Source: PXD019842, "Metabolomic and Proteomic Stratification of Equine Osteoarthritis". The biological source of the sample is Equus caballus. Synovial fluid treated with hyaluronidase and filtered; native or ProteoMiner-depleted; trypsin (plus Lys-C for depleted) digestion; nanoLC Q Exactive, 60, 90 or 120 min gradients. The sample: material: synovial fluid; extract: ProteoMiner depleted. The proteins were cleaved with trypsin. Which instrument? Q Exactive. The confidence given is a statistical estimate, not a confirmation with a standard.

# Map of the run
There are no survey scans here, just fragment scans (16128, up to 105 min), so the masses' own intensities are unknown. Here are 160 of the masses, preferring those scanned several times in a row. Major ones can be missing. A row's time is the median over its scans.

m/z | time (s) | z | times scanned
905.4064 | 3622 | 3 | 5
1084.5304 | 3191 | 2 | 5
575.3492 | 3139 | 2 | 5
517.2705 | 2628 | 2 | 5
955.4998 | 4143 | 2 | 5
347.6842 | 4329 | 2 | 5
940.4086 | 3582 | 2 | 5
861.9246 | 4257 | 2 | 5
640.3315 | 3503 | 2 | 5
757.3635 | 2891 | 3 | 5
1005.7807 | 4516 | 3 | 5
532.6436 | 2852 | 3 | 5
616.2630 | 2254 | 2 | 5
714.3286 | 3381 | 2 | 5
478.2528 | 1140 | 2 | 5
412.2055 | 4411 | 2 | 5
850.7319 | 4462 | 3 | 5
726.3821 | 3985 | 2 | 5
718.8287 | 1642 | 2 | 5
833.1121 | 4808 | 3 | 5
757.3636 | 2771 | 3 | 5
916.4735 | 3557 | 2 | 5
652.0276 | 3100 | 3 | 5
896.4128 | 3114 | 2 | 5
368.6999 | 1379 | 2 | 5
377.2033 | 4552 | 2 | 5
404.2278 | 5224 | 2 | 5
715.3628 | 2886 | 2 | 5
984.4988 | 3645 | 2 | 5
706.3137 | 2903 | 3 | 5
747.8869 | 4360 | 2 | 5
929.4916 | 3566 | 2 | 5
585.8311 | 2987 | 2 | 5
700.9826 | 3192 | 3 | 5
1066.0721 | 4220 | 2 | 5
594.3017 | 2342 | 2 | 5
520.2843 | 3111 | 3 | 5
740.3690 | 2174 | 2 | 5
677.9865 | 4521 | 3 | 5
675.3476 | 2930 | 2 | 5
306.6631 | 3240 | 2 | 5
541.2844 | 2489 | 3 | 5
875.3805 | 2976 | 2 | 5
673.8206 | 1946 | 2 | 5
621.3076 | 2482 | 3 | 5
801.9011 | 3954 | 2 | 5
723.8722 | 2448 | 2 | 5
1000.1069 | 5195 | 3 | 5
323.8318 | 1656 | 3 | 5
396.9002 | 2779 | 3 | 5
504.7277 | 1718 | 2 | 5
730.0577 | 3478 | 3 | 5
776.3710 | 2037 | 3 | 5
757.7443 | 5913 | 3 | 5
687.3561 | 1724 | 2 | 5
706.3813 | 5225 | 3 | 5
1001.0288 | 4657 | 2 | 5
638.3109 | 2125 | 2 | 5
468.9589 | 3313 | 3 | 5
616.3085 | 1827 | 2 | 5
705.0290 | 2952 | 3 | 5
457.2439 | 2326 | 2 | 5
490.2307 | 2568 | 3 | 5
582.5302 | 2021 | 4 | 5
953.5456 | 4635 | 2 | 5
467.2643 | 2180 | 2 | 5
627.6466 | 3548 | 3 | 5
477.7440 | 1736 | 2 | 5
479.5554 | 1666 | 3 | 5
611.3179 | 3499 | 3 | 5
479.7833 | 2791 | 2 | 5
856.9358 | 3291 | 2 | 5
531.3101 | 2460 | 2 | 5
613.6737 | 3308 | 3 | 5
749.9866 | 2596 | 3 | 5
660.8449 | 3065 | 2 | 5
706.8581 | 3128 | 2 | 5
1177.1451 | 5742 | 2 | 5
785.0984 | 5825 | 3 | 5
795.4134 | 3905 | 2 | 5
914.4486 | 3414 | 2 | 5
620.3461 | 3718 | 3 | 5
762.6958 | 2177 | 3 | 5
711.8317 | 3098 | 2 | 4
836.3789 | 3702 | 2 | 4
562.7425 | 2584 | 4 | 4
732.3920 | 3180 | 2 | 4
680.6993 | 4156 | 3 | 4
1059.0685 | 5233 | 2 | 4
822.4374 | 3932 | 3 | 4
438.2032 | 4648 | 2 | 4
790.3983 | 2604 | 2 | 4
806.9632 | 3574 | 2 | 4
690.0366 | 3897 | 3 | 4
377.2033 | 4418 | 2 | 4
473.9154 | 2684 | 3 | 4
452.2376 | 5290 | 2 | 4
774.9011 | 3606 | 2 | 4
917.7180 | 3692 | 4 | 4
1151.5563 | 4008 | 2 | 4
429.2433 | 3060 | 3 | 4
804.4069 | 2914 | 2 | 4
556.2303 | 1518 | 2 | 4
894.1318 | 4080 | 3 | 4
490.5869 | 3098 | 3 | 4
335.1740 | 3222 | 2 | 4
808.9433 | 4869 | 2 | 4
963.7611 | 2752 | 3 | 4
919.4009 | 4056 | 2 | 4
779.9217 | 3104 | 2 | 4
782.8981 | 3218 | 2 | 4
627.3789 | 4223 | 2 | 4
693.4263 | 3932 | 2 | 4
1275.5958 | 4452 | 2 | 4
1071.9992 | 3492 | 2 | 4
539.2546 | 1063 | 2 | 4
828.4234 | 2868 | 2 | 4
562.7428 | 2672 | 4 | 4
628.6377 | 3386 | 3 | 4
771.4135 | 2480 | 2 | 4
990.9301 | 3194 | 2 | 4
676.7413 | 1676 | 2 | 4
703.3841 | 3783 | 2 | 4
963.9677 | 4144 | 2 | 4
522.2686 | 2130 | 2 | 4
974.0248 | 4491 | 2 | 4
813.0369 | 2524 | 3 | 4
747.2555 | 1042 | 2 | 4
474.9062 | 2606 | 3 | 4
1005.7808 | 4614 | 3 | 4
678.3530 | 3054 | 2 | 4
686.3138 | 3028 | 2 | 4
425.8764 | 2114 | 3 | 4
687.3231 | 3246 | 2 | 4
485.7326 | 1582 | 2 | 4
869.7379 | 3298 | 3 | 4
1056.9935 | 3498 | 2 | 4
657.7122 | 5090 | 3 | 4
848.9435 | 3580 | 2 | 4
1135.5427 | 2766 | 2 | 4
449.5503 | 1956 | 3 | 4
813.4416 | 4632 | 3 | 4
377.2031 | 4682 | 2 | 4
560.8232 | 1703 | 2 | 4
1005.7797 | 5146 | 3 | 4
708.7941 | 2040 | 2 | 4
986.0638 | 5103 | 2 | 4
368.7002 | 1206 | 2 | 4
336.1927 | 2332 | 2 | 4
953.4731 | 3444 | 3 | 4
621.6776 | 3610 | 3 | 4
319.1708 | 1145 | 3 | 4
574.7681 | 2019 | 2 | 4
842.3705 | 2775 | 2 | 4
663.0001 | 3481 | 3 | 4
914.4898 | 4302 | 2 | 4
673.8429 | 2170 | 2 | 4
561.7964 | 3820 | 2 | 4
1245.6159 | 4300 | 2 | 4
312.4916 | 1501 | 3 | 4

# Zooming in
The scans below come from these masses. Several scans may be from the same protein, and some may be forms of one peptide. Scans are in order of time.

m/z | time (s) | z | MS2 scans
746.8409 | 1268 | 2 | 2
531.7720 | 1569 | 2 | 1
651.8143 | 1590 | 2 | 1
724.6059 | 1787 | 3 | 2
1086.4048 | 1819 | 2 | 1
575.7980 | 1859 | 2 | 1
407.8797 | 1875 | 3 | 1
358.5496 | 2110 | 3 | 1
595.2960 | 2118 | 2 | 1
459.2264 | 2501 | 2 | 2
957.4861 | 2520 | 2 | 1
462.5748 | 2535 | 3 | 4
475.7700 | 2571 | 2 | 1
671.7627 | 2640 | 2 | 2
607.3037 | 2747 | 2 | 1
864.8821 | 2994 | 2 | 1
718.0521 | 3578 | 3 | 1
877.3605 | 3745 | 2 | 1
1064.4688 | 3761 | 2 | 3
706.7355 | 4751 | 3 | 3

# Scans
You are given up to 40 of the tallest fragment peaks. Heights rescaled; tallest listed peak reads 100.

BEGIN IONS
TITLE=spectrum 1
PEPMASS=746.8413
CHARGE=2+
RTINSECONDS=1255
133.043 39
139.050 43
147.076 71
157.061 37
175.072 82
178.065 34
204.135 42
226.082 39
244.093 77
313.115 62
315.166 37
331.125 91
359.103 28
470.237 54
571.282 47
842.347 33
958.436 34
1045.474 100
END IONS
Rank 1: SSSSVSC(+57.02)QVTHQ(+0.98)GK
Probability correct: 0.85
Assigned peaks: 204.135 = y_2; 470.237 = y_4; 571.282 = y_5; 958.436 = y_8; 1045.474 = y_9; 175.072 = b_2; 315.166 = y_3-H2O; 157.061 = b_2-H2O; 244.093 = b_3-H2O; 331.125 = b_4-H2O; 147.076 = a_2; 133.043 = C(cam) immonium

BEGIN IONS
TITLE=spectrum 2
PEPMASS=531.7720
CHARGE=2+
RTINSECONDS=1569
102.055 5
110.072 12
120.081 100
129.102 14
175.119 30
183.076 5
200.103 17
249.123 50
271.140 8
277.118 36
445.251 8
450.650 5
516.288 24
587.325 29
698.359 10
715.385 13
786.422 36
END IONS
Rank 1: FEAQAAAQAR
Probability correct: 0.99
Assigned peaks: 175.119 = y_1; 445.251 = y_4; 516.288 = y_5; 587.325 = y_6; 715.385 = y_7; 786.422 = y_8; 277.118 = b_2; 698.359 = y_7-NH3; 249.123 = a_2; 200.103 = internal AQ; 271.140 = internal AQA; 102.055 = E immonium; 120.081 = F immonium

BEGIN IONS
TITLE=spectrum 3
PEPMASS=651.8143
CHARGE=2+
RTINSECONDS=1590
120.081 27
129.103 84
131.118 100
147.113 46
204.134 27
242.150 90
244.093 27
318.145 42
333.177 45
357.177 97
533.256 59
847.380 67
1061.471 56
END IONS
Rank 1: LQDVGQEAEGEK
Probability correct: 0.99
Assigned peaks: 147.113 = y_1; 333.177 = y_3; 533.256 = y_5; 847.380 = y_8; 1061.471 = y_10; 242.150 = b_2; 357.177 = b_3; 129.103 = y_1-H2O; 244.093 = internal QD

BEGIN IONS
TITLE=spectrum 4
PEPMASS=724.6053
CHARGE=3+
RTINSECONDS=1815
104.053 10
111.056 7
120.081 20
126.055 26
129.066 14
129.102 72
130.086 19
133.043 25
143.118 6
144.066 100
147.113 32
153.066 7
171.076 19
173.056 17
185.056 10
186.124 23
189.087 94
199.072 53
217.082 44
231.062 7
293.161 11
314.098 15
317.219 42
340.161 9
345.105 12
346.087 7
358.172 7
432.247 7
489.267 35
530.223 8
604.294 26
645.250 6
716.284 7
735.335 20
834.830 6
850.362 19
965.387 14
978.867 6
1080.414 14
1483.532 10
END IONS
Rank 1: DTDGDGKGDAC(+57.02)DDDMDGDGIK
Probability correct: 0.99
Assigned peaks: 147.113 = y_1; 317.219 = y_3; 432.247 = y_4; 489.267 = y_5; 604.294 = y_6; 735.335 = y_7; 850.362 = y_8; 965.387 = y_9; 1080.414 = y_10; 1483.532 = y_14; 834.830 = y_16++; 217.082 = b_2; 129.102 = y_1-H2O; 130.086 = y_1-NH3; 199.072 = b_2-H2O; 314.098 = b_3-H2O; 189.087 = a_2; 173.056 = internal DG; 186.124 = internal GK; 231.062 = internal DD; 345.105 = internal DGDG; 346.087 = internal DDD; 358.172 = internal GDGK; 104.053 = M immonium; 133.043 = C(cam) immonium

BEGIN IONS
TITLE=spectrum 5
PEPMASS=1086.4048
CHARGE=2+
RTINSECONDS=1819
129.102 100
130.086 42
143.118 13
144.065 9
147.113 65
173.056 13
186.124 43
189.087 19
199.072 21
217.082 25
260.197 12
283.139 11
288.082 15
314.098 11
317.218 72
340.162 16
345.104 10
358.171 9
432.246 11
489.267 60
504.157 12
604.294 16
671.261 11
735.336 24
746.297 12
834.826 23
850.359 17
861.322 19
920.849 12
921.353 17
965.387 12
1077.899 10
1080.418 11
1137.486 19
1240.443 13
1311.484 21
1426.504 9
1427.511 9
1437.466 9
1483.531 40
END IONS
The same neutral mass as scan 4, in a different charge state and at about the same time. Recurring here: that scan's y_5, y_6, y_7, y_8, y_9, y_10, y_14 and y_16++.
Rank 1: DTDGDGKGDAC(+57.02)DDDMDGDGIK
Probability correct: 0.99
Assigned peaks: 147.113 = y_1; 260.197 = y_2; 317.218 = y_3; 432.246 = y_4; 489.267 = y_5; 604.294 = y_6; 735.336 = y_7; 850.359 = y_8; 965.387 = y_9; 1080.418 = y_10; 1240.443 = y_11; 1311.484 = y_12; 1426.504 = y_13; 1483.531 = y_14; 834.826 = y_16++; 920.849 = y_18++; 217.082 = b_2; 504.157 = b_5; 746.297 = b_8; 861.322 = b_9; 1437.466 = b_14; 129.102 = y_1-H2O; 130.086 = y_1-NH3; 199.072 = b_2-H2O; 314.098 = b_3-H2O; 671.261 = b_7-H2O; 189.087 = a_2; 1077.899 = precursor-NH3++; 173.056 = internal DG; 186.124 = internal GK; 288.082 = internal DGD; 345.104 = internal DGDG; 358.171 = internal GDGK; 921.353 = y_18++ 13C; 1427.511 = y_13 13C

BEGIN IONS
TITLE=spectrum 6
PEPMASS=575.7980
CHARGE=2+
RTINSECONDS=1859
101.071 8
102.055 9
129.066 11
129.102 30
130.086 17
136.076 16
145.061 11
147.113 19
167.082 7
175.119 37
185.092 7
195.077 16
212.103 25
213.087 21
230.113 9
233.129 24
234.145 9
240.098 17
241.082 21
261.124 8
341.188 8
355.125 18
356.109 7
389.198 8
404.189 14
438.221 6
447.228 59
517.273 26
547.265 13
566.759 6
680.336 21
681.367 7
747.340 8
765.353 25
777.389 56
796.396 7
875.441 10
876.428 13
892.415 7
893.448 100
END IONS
Rank 1: SGIPDRFSGSK
Probability correct: 0.99
Assigned peaks: 147.113 = y_1; 234.145 = y_2; 681.367 = y_6; 341.188 = y_6++; 796.396 = y_7; 893.448 = y_8; 447.228 = y_8++; 145.061 = b_2; 129.102 = y_1-H2O; 130.086 = y_1-NH3; 875.441 = y_8-H2O; 876.428 = y_8-NH3; 438.221 = y_8-H2O++

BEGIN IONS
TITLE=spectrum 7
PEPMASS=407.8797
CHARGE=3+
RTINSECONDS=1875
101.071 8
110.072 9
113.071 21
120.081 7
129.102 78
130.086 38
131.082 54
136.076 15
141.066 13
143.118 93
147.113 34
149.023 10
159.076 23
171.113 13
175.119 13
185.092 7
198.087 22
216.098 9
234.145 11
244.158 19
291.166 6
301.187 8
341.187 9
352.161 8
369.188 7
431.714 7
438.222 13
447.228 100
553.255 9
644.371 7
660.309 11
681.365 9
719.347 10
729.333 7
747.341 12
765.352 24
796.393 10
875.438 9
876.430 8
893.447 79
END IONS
Against scan 6, the neutral mass is about 71.04 Da heavier. The peaks in common include that scan's y_1, y_2, y_6, y_6++, y_7, y_8 and y_8++. Shifted by that mass: that scan's b_2 to 216.098 (b_3 here).
Rank 1: ASGIPDRFSGSK
Probability correct: 0.99
Assigned peaks: 147.113 = y_1; 234.145 = y_2; 291.166 = y_3; 681.365 = y_6; 341.187 = y_6++; 796.393 = y_7; 893.447 = y_8; 447.228 = y_8++; 159.076 = b_2; 216.098 = b_3; 129.102 = y_1-H2O; 130.086 = y_1-NH3; 875.438 = y_8-H2O; 438.222 = y_8-H2O++; 141.066 = b_2-H2O; 198.087 = b_3-H2O; 131.082 = a_2; 143.118 = internal GI-CO; 171.113 = internal GI; 369.188 = internal PDR; 660.309 = internal PDRFSG; 120.081 = F immonium

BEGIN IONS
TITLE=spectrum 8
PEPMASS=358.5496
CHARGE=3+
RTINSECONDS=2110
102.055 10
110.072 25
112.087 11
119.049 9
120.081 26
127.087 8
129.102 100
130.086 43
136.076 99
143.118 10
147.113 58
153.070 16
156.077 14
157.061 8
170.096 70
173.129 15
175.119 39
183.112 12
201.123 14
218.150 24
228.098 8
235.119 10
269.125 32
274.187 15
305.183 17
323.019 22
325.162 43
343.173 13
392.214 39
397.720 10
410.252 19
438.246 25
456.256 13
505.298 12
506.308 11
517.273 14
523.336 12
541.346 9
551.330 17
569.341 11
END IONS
Rank 1: (+57.02)-ERILLSSAK
Probability correct: 0.45
Other possibilities: E(+57.02)RILLSSAK (0.25)
Too few site-determining ions to place the modification firmly.
Assigned peaks, taking the likeliest candidate: 147.113 = y_1; 218.150 = y_2; 305.183 = y_3; 392.214 = y_4; 505.298 = y_5; 343.173 = b_2; 456.256 = b_3; 569.341 = b_4; 129.102 = y_1-H2O; 130.086 = y_1-NH3; 201.123 = y_2-NH3; 325.162 = b_2-H2O; 438.246 = b_3-H2O; 551.330 = b_4-H2O; 541.346 = a_4; 102.055 = E immonium; 112.087 = R-NH3 immonium

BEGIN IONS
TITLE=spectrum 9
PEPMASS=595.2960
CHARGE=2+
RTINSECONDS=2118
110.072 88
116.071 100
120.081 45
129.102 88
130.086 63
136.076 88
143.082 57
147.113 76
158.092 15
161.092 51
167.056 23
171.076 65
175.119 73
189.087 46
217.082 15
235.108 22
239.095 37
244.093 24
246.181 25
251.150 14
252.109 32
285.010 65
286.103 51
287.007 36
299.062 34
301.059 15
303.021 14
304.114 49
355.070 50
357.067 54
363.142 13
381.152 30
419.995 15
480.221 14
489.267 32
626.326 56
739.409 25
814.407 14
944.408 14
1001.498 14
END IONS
Rank 1: STDFLHNEVK
Probability correct: 0.99
Assigned peaks: 147.113 = y_1; 246.181 = y_2; 489.267 = y_4; 626.326 = y_5; 739.409 = y_6; 1001.498 = y_8; 189.087 = b_2; 304.114 = b_3; 944.408 = b_8; 129.102 = y_1-H2O; 130.086 = y_1-NH3; 171.076 = b_2-H2O; 286.103 = b_3-H2O; 161.092 = a_2; 217.082 = internal TD; 244.093 = internal NE; 251.150 = internal LH; 252.109 = internal HN; 363.142 = internal HNE-H2O; 381.152 = internal HNE; 480.221 = internal HNEV; 110.072 = H immonium; 120.081 = F immonium

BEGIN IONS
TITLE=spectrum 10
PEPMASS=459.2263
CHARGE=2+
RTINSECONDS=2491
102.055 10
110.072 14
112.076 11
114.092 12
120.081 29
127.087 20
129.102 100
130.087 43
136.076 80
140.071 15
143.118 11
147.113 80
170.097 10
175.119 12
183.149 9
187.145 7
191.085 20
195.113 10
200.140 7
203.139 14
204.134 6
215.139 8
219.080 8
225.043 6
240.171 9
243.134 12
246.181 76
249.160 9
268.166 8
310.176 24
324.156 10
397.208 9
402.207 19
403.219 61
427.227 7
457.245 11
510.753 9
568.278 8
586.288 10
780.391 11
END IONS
Rank 1: M(+15.99)ALEFYK
Probability correct: 0.99
Assigned peaks: 147.113 = y_1; 310.176 = y_2; 457.245 = y_3; 586.288 = y_4; 219.080 = b_2; 129.102 = y_1-H2O; 130.087 = y_1-NH3; 568.278 = y_4-H2O; 268.166 = b_3-CH4SO; 397.208 = b_4-CH4SO; 191.085 = a_2; 427.227 = precursor-CH4SO++; 102.055 = E immonium; 120.081 = F immonium; 136.076 = Y immonium

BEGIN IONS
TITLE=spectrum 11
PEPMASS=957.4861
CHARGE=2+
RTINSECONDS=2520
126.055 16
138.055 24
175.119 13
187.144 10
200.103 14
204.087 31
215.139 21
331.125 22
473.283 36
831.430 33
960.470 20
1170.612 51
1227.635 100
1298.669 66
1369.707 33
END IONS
Rank 1: LTSDQAAGPLETQEGLQR
Probability correct: 0.99
Assigned peaks: 175.119 = y_1; 473.283 = y_4; 831.430 = y_7; 960.470 = y_8; 1170.612 = y_10; 1227.635 = y_11; 1298.669 = y_12; 1369.707 = y_13; 215.139 = b_2; 187.144 = a_2; 200.103 = internal QA; 331.125 = internal SDQ

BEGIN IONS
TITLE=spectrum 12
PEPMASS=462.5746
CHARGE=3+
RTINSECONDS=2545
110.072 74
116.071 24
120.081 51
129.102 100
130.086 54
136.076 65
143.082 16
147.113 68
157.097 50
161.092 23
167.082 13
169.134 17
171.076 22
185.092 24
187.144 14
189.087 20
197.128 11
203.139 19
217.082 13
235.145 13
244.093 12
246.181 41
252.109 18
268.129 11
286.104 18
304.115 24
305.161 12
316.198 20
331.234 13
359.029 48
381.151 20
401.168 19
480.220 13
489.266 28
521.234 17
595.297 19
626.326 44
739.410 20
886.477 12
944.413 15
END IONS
Relative to scan 9, this peptide measures about 196.12 Da heavier. Recurring here: scan 9's y_1, y_2, y_4, y_5 and y_6.
Rank 1: VPSTDFLHNEVK
Probability correct: 0.99
Assigned peaks: 147.113 = y_1; 246.181 = y_2; 489.266 = y_4; 626.326 = y_5; 739.410 = y_6; 886.477 = y_7; 595.297 = y_10++; 197.128 = b_2; 129.102 = y_1-H2O; 130.086 = y_1-NH3; 169.134 = a_2; 286.104 = internal STD-H2O; 304.115 = internal STD; 381.151 = internal HNE; 401.168 = internal PSTD; 480.220 = internal HNEV; 110.072 = H immonium; 120.081 = F immonium

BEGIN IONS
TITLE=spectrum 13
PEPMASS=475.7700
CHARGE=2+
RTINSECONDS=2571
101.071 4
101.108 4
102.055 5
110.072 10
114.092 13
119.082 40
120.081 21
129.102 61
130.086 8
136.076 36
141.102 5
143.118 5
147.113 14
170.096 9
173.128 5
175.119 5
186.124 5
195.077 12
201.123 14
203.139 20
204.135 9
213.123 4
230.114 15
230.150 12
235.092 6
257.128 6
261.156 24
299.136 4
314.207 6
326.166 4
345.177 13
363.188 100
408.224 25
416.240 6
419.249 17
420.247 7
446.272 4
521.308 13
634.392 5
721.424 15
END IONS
Rank 1: TQSILFGGK
Probability correct: 0.99
Assigned peaks: 147.113 = y_1; 204.135 = y_2; 261.156 = y_3; 408.224 = y_4; 521.308 = y_5; 634.392 = y_6; 721.424 = y_7; 230.114 = b_2; 129.102 = y_1-H2O; 130.086 = y_1-NH3; 186.124 = y_2-H2O; 416.240 = y_8-H2O++; 299.136 = b_3-H2O; 314.207 = internal SIL; 101.071 = Q immonium; 101.108 = K immonium; 120.081 = F immonium

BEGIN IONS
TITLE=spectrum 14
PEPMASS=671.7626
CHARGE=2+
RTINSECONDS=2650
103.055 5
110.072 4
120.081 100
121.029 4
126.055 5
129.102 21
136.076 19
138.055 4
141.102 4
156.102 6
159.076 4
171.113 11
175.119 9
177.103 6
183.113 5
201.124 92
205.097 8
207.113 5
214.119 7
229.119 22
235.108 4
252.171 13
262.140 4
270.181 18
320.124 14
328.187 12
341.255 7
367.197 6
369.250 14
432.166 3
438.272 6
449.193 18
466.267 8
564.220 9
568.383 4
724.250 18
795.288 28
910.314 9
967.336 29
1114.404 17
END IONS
Rank 1: DIFGDAC(+57.02)DNC(+57.02)R
Probability correct: 0.99
Assigned peaks: 175.119 = y_1; 449.193 = y_3; 564.220 = y_4; 724.250 = y_5; 795.288 = y_6; 910.314 = y_7; 967.336 = y_8; 1114.404 = y_9; 229.119 = b_2; 432.166 = y_3-NH3; 201.124 = a_2; 177.103 = internal FG-CO; 205.097 = internal FG; 320.124 = internal FGD; 120.081 = F immonium

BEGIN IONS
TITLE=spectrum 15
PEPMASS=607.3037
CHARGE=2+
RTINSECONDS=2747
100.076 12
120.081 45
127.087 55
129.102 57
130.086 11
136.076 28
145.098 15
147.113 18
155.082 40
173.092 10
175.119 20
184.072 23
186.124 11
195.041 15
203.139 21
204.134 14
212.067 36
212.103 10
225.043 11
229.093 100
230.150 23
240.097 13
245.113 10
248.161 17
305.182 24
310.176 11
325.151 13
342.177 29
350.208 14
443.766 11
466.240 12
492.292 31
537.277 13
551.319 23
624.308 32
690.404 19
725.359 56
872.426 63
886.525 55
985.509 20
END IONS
Rank 1: NNLFTSAAGYR
Probability correct: 0.99
Assigned peaks: 175.119 = y_1; 466.240 = y_4; 537.277 = y_5; 624.308 = y_6; 725.359 = y_7; 872.426 = y_8; 985.509 = y_9; 229.093 = b_2; 342.177 = b_3; 212.067 = b_2-NH3; 325.151 = b_3-NH3; 120.081 = F immonium; 136.076 = Y immonium

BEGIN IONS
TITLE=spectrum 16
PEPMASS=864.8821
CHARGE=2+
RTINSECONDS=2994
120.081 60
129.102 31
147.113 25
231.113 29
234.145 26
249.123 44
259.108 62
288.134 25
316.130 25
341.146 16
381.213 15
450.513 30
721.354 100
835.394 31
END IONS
Rank 1: EFGASEC(+57.02)INPQDFSK
Probability correct: 0.90
Assigned peaks: 147.113 = y_1; 234.145 = y_2; 381.213 = y_3; 721.354 = y_6; 835.394 = y_7; 129.102 = y_1-H2O; 259.108 = b_2-H2O; 316.130 = b_3-H2O; 249.123 = a_2; 341.146 = internal PQD; 120.081 = F immonium

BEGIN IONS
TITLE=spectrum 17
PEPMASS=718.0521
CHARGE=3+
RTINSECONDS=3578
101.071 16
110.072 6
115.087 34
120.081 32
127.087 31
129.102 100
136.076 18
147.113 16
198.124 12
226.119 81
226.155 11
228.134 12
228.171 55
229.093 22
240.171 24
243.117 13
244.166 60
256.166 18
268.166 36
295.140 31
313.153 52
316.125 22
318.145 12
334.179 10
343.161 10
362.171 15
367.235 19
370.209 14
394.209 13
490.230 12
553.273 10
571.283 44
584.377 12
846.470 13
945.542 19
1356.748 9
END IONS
Rank 1: (+57.02)-VVNNSPQPQSVVFDVQIPK
Probability correct: 0.75
Assigned peaks: 147.113 = y_1; 244.166 = y_2; 584.377 = y_5; 846.470 = y_7; 945.542 = y_8; 1356.748 = y_12; 256.166 = b_2; 370.209 = b_3; 571.283 = b_5; 226.155 = y_2-H2O; 553.273 = b_5-H2O; 129.102 = a_1; 228.171 = a_2; 198.124 = internal PQ-CO; 226.119 = internal PQ; 228.134 = internal VQ; 229.093 = internal NN; 295.140 = internal SPQ-H2O; 313.153 = internal SPQ; 316.125 = internal NNS; 343.161 = internal DVQ; 362.171 = internal VFD; 490.230 = internal FDVQ; 101.071 = Q immonium; 120.081 = F immonium

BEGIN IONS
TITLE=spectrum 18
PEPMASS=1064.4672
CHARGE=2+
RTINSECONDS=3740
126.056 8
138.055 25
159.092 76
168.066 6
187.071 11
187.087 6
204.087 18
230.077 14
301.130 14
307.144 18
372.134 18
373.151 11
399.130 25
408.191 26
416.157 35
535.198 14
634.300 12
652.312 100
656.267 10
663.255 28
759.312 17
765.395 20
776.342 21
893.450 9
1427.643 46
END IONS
Rank 1: GEWNDVPC(+57.02)NYQLPFTC(+57.02)K
Probability correct: 0.99
Assigned peaks: 307.144 = y_2; 408.191 = y_3; 652.312 = y_5; 765.395 = y_6; 893.450 = y_7; 1427.643 = y_11; 187.071 = b_2; 373.151 = b_3; 634.300 = y_5-H2O; 230.077 = internal ND; 301.130 = internal WN; 372.134 = internal PC(+57.02)N; 416.157 = internal WND; 535.198 = internal PC(+57.02)NY; 663.255 = internal PC(+57.02)NYQ; 776.342 = internal PC(+57.02)NYQL; 159.092 = W immonium

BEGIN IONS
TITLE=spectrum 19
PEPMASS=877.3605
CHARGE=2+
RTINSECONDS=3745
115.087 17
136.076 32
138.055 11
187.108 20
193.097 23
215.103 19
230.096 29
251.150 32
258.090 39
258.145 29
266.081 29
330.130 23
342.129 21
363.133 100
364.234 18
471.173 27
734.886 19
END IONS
Rank 1: DVDIDSYPDEELPC(+57.02)S
Probability correct: 0.70
Assigned peaks: 266.081 = y_2; 363.133 = y_3; 215.103 = b_2; 330.130 = b_3; 187.108 = a_2; 230.096 = internal PC(+57.02)-CO; 258.090 = internal PC(+57.02); 342.129 = internal PDE; 471.173 = internal PDEE; 136.076 = Y immonium

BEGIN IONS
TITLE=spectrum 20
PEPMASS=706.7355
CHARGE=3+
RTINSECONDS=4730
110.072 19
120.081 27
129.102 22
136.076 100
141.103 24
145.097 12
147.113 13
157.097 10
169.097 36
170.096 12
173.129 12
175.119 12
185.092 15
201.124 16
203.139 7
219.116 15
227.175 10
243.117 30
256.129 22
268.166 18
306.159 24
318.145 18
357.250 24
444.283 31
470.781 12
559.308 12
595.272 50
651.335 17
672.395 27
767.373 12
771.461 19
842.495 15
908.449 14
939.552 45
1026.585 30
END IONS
Rank 1: ATYFGNIVLLSPAVIDSPLK
Probability correct: 0.99
Assigned peaks: 147.113 = y_1; 357.250 = y_3; 444.283 = y_4; 559.308 = y_5; 672.395 = y_6; 771.461 = y_7; 842.495 = y_8; 939.552 = y_9; 1026.585 = y_10; 767.373 = b_7; 129.102 = y_1-H2O; 318.145 = b_3-H2O; 145.097 = a_2; 141.103 = internal PA-CO; 157.097 = internal SP-CO; 169.097 = internal PA; 173.129 = internal LS-CO; 185.092 = internal SP; 201.124 = internal LS; 227.175 = internal LL; 256.129 = internal SPA; 268.166 = internal PAV; 120.081 = F immonium; 136.076 = Y immonium

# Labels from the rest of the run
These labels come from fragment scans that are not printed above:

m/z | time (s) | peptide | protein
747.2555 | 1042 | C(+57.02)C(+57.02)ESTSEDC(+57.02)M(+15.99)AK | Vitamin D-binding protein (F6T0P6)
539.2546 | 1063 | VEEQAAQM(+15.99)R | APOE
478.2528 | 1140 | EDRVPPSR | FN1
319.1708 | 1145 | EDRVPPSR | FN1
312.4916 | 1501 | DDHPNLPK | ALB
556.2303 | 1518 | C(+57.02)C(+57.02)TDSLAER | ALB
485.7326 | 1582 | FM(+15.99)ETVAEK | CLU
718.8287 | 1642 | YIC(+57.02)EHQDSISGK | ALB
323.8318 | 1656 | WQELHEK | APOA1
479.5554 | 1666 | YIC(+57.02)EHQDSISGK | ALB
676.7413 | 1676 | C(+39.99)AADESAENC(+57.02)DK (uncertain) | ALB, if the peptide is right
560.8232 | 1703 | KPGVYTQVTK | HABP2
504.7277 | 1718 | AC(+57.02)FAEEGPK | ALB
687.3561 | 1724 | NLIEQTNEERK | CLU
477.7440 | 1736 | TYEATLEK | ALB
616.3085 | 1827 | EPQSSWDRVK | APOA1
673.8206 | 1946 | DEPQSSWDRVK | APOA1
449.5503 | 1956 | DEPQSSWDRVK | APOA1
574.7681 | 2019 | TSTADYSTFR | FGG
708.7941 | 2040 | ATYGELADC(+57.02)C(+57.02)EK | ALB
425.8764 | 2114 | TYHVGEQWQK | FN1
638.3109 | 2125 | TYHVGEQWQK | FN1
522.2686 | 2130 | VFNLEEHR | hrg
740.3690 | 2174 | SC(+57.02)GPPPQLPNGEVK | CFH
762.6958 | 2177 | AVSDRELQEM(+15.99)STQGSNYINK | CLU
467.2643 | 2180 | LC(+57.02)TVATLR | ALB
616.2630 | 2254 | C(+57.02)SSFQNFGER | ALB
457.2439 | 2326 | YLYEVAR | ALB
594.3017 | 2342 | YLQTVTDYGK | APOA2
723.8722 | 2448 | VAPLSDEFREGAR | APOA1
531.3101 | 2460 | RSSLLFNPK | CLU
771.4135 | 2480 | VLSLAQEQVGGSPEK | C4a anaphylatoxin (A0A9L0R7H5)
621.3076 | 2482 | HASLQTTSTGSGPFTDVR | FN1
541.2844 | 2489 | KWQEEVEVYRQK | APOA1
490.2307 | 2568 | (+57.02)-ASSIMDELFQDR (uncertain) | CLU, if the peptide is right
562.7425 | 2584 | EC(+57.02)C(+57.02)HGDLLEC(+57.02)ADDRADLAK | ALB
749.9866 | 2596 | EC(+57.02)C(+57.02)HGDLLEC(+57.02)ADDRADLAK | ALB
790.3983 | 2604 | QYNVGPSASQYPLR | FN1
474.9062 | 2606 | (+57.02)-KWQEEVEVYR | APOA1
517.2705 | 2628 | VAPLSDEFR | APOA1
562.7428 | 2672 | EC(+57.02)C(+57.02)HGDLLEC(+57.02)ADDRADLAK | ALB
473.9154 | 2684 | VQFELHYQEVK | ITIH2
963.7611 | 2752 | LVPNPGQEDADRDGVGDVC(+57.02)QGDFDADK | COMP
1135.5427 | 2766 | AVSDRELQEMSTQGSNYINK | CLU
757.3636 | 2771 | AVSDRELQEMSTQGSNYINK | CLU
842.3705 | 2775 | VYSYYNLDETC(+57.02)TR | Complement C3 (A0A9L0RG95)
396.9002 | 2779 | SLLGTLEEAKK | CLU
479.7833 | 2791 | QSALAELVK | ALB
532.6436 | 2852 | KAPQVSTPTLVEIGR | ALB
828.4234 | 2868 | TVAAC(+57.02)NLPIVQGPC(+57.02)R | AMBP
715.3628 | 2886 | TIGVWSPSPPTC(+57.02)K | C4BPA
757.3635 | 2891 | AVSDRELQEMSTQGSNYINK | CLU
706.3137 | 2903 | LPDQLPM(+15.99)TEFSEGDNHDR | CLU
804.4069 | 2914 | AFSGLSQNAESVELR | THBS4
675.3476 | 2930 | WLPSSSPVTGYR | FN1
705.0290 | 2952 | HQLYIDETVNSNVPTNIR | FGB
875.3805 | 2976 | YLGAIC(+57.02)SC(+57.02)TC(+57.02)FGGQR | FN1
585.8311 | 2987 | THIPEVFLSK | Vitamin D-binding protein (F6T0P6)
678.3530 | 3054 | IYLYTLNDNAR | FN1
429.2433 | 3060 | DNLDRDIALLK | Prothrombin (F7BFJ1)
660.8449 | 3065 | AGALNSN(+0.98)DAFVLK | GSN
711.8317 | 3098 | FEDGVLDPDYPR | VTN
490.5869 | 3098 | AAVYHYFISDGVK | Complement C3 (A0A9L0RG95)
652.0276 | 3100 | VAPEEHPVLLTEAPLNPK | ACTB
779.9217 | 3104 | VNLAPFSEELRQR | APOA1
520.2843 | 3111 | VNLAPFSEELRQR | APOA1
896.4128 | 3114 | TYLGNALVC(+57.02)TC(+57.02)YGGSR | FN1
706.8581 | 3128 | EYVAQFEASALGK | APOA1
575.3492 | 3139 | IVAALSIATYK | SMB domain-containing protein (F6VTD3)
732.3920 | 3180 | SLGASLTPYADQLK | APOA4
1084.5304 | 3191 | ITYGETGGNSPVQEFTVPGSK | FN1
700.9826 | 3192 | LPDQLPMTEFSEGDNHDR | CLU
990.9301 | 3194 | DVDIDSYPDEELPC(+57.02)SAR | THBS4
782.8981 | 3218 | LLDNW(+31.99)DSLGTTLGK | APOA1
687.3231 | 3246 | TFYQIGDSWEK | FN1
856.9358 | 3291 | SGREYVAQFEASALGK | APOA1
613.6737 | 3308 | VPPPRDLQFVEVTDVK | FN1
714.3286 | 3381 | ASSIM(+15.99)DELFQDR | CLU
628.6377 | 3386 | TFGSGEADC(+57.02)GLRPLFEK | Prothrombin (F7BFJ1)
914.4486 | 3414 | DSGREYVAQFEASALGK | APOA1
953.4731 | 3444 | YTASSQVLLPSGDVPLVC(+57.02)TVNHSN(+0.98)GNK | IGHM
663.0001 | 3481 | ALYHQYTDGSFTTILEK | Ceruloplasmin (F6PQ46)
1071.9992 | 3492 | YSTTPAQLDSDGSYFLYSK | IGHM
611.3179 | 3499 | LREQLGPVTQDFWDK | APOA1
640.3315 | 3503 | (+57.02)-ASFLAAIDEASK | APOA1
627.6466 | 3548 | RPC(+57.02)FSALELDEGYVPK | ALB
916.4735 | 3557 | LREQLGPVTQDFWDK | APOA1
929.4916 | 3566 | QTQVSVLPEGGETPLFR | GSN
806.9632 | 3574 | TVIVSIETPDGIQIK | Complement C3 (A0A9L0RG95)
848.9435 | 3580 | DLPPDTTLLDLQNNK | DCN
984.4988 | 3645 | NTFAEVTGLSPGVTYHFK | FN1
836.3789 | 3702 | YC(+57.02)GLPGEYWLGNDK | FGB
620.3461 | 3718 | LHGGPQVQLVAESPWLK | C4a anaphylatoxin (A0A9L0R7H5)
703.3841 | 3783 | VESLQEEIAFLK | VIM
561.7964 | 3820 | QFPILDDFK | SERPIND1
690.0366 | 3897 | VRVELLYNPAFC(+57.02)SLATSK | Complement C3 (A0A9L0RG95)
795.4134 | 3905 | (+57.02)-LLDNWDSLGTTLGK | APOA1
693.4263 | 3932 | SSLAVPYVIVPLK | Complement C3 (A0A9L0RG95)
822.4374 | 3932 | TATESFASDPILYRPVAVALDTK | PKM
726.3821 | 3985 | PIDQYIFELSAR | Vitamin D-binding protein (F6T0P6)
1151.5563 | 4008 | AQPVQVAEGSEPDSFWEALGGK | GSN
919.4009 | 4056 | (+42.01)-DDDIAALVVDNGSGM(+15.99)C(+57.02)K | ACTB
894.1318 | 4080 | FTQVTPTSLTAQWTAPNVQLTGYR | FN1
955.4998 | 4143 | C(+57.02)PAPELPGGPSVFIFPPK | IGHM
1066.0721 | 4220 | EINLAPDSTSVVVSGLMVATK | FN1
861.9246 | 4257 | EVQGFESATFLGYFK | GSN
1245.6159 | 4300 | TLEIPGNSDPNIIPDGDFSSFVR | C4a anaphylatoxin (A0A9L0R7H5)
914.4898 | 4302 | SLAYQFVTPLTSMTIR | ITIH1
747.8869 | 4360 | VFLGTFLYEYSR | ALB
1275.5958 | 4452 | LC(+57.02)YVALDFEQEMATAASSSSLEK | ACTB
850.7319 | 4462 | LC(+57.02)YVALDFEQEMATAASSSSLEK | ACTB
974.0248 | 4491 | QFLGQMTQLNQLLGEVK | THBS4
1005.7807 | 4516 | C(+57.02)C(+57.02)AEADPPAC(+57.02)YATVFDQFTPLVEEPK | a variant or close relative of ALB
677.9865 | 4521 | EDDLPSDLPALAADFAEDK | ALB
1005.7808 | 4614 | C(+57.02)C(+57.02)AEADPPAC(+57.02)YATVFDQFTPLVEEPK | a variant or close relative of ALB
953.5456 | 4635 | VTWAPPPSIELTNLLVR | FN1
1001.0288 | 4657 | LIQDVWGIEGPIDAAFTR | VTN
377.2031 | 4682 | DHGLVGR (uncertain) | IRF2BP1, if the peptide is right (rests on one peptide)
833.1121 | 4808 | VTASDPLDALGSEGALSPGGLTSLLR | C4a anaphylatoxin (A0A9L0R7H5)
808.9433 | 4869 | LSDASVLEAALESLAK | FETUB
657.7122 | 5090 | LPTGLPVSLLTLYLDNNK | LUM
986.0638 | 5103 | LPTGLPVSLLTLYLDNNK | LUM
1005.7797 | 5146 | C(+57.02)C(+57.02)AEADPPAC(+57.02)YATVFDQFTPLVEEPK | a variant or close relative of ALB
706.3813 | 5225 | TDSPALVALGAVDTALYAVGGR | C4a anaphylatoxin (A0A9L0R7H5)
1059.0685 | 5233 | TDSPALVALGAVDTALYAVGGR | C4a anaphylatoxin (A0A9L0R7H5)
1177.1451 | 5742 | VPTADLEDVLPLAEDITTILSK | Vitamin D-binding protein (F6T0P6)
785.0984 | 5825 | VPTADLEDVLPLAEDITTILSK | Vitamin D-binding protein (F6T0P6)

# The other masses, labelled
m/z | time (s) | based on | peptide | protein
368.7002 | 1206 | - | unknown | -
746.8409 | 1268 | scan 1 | SSSSVSC(+57.02)QVTHQ(+0.98)GK | IGL
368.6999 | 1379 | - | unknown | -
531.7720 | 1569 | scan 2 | FEAQAAAQAR | CLEC11A
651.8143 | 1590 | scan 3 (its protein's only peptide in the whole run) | LQDVGQEAEGEK | Interferon induced protein with tetratricopeptide repeats 1 (A0A3Q2LU07) (rests on one peptide)
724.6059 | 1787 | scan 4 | DTDGDGKGDAC(+57.02)DDDMDGDGIK | THBS4
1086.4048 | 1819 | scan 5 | DTDGDGKGDAC(+57.02)DDDMDGDGIK | THBS4
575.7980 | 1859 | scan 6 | SGIPDRFSGSK | a variant or close relative of IGL
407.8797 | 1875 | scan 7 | ASGIPDRFSGSK | a variant or close relative of IGL
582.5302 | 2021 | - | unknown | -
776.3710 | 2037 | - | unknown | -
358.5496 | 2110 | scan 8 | (+57.02)-ERILLSSAK (only a guess) | ALB, if the peptide is right
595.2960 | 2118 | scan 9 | STDFLHNEVK | SMB domain-containing protein (F6VTD3)
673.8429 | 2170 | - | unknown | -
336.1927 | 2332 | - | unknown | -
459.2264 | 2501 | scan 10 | M(+15.99)ALEFYK | Sushi domain-containing protein (F6YWC0)
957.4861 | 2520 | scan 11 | LTSDQAAGPLETQEGLQR | MYOC
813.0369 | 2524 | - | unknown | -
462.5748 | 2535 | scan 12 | VPSTDFLHNEVK | SMB domain-containing protein (F6VTD3)
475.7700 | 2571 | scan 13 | TQSILFGGK | SERPINA3
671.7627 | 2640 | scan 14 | DIFGDAC(+57.02)DNC(+57.02)R | THBS4
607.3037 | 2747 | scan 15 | NNLFTSAAGYR | COL6A3
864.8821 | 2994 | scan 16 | EFGASEC(+57.02)INPQDFSK | ADH5
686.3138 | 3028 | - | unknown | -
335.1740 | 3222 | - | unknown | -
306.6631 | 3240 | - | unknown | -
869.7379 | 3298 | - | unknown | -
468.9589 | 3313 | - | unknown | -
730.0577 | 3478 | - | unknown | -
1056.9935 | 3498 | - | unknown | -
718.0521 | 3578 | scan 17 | (+57.02)-VVNNSPQPQSVVFDVQIPK (uncertain) | ITIH2, if the peptide is right
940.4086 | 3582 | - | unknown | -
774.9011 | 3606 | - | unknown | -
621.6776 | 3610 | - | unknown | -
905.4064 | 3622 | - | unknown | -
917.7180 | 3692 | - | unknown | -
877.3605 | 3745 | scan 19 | DVDIDSYPDEELPC(+57.02)S (uncertain) | THBS4, if the peptide is right
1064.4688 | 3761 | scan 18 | GEWNDVPC(+57.02)NYQLPFTC(+57.02)K | ACAN
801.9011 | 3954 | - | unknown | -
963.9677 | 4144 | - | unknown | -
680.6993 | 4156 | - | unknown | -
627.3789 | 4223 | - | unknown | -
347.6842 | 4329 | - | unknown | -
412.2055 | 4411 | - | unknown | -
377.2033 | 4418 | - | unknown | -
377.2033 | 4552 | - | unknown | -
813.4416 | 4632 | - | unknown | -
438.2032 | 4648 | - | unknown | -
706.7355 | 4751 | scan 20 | ATYFGNIVLLSPAVIDSPLK | PLTP
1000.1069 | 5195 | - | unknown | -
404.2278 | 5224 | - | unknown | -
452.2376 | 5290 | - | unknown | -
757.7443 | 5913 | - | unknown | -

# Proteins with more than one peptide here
- Scans 1, 6 and 7: 3 peptides of Immmunoglobulin lambda light chain variable region (IGL, A0A0A1E981) or of its close relatives.
- Scans 4, 5 and 14: 2 peptides of Thrombospondin-4 (THBS4, F7E0P3). These scans cover residues 537-547 and 556-576 of its 961 residues. Scan 19 may belong here too.
- Scans 9 and 12: 2 peptides of SMB domain-containing protein (F6VTD3). These scans cover residues 297-308 of its 374 residues.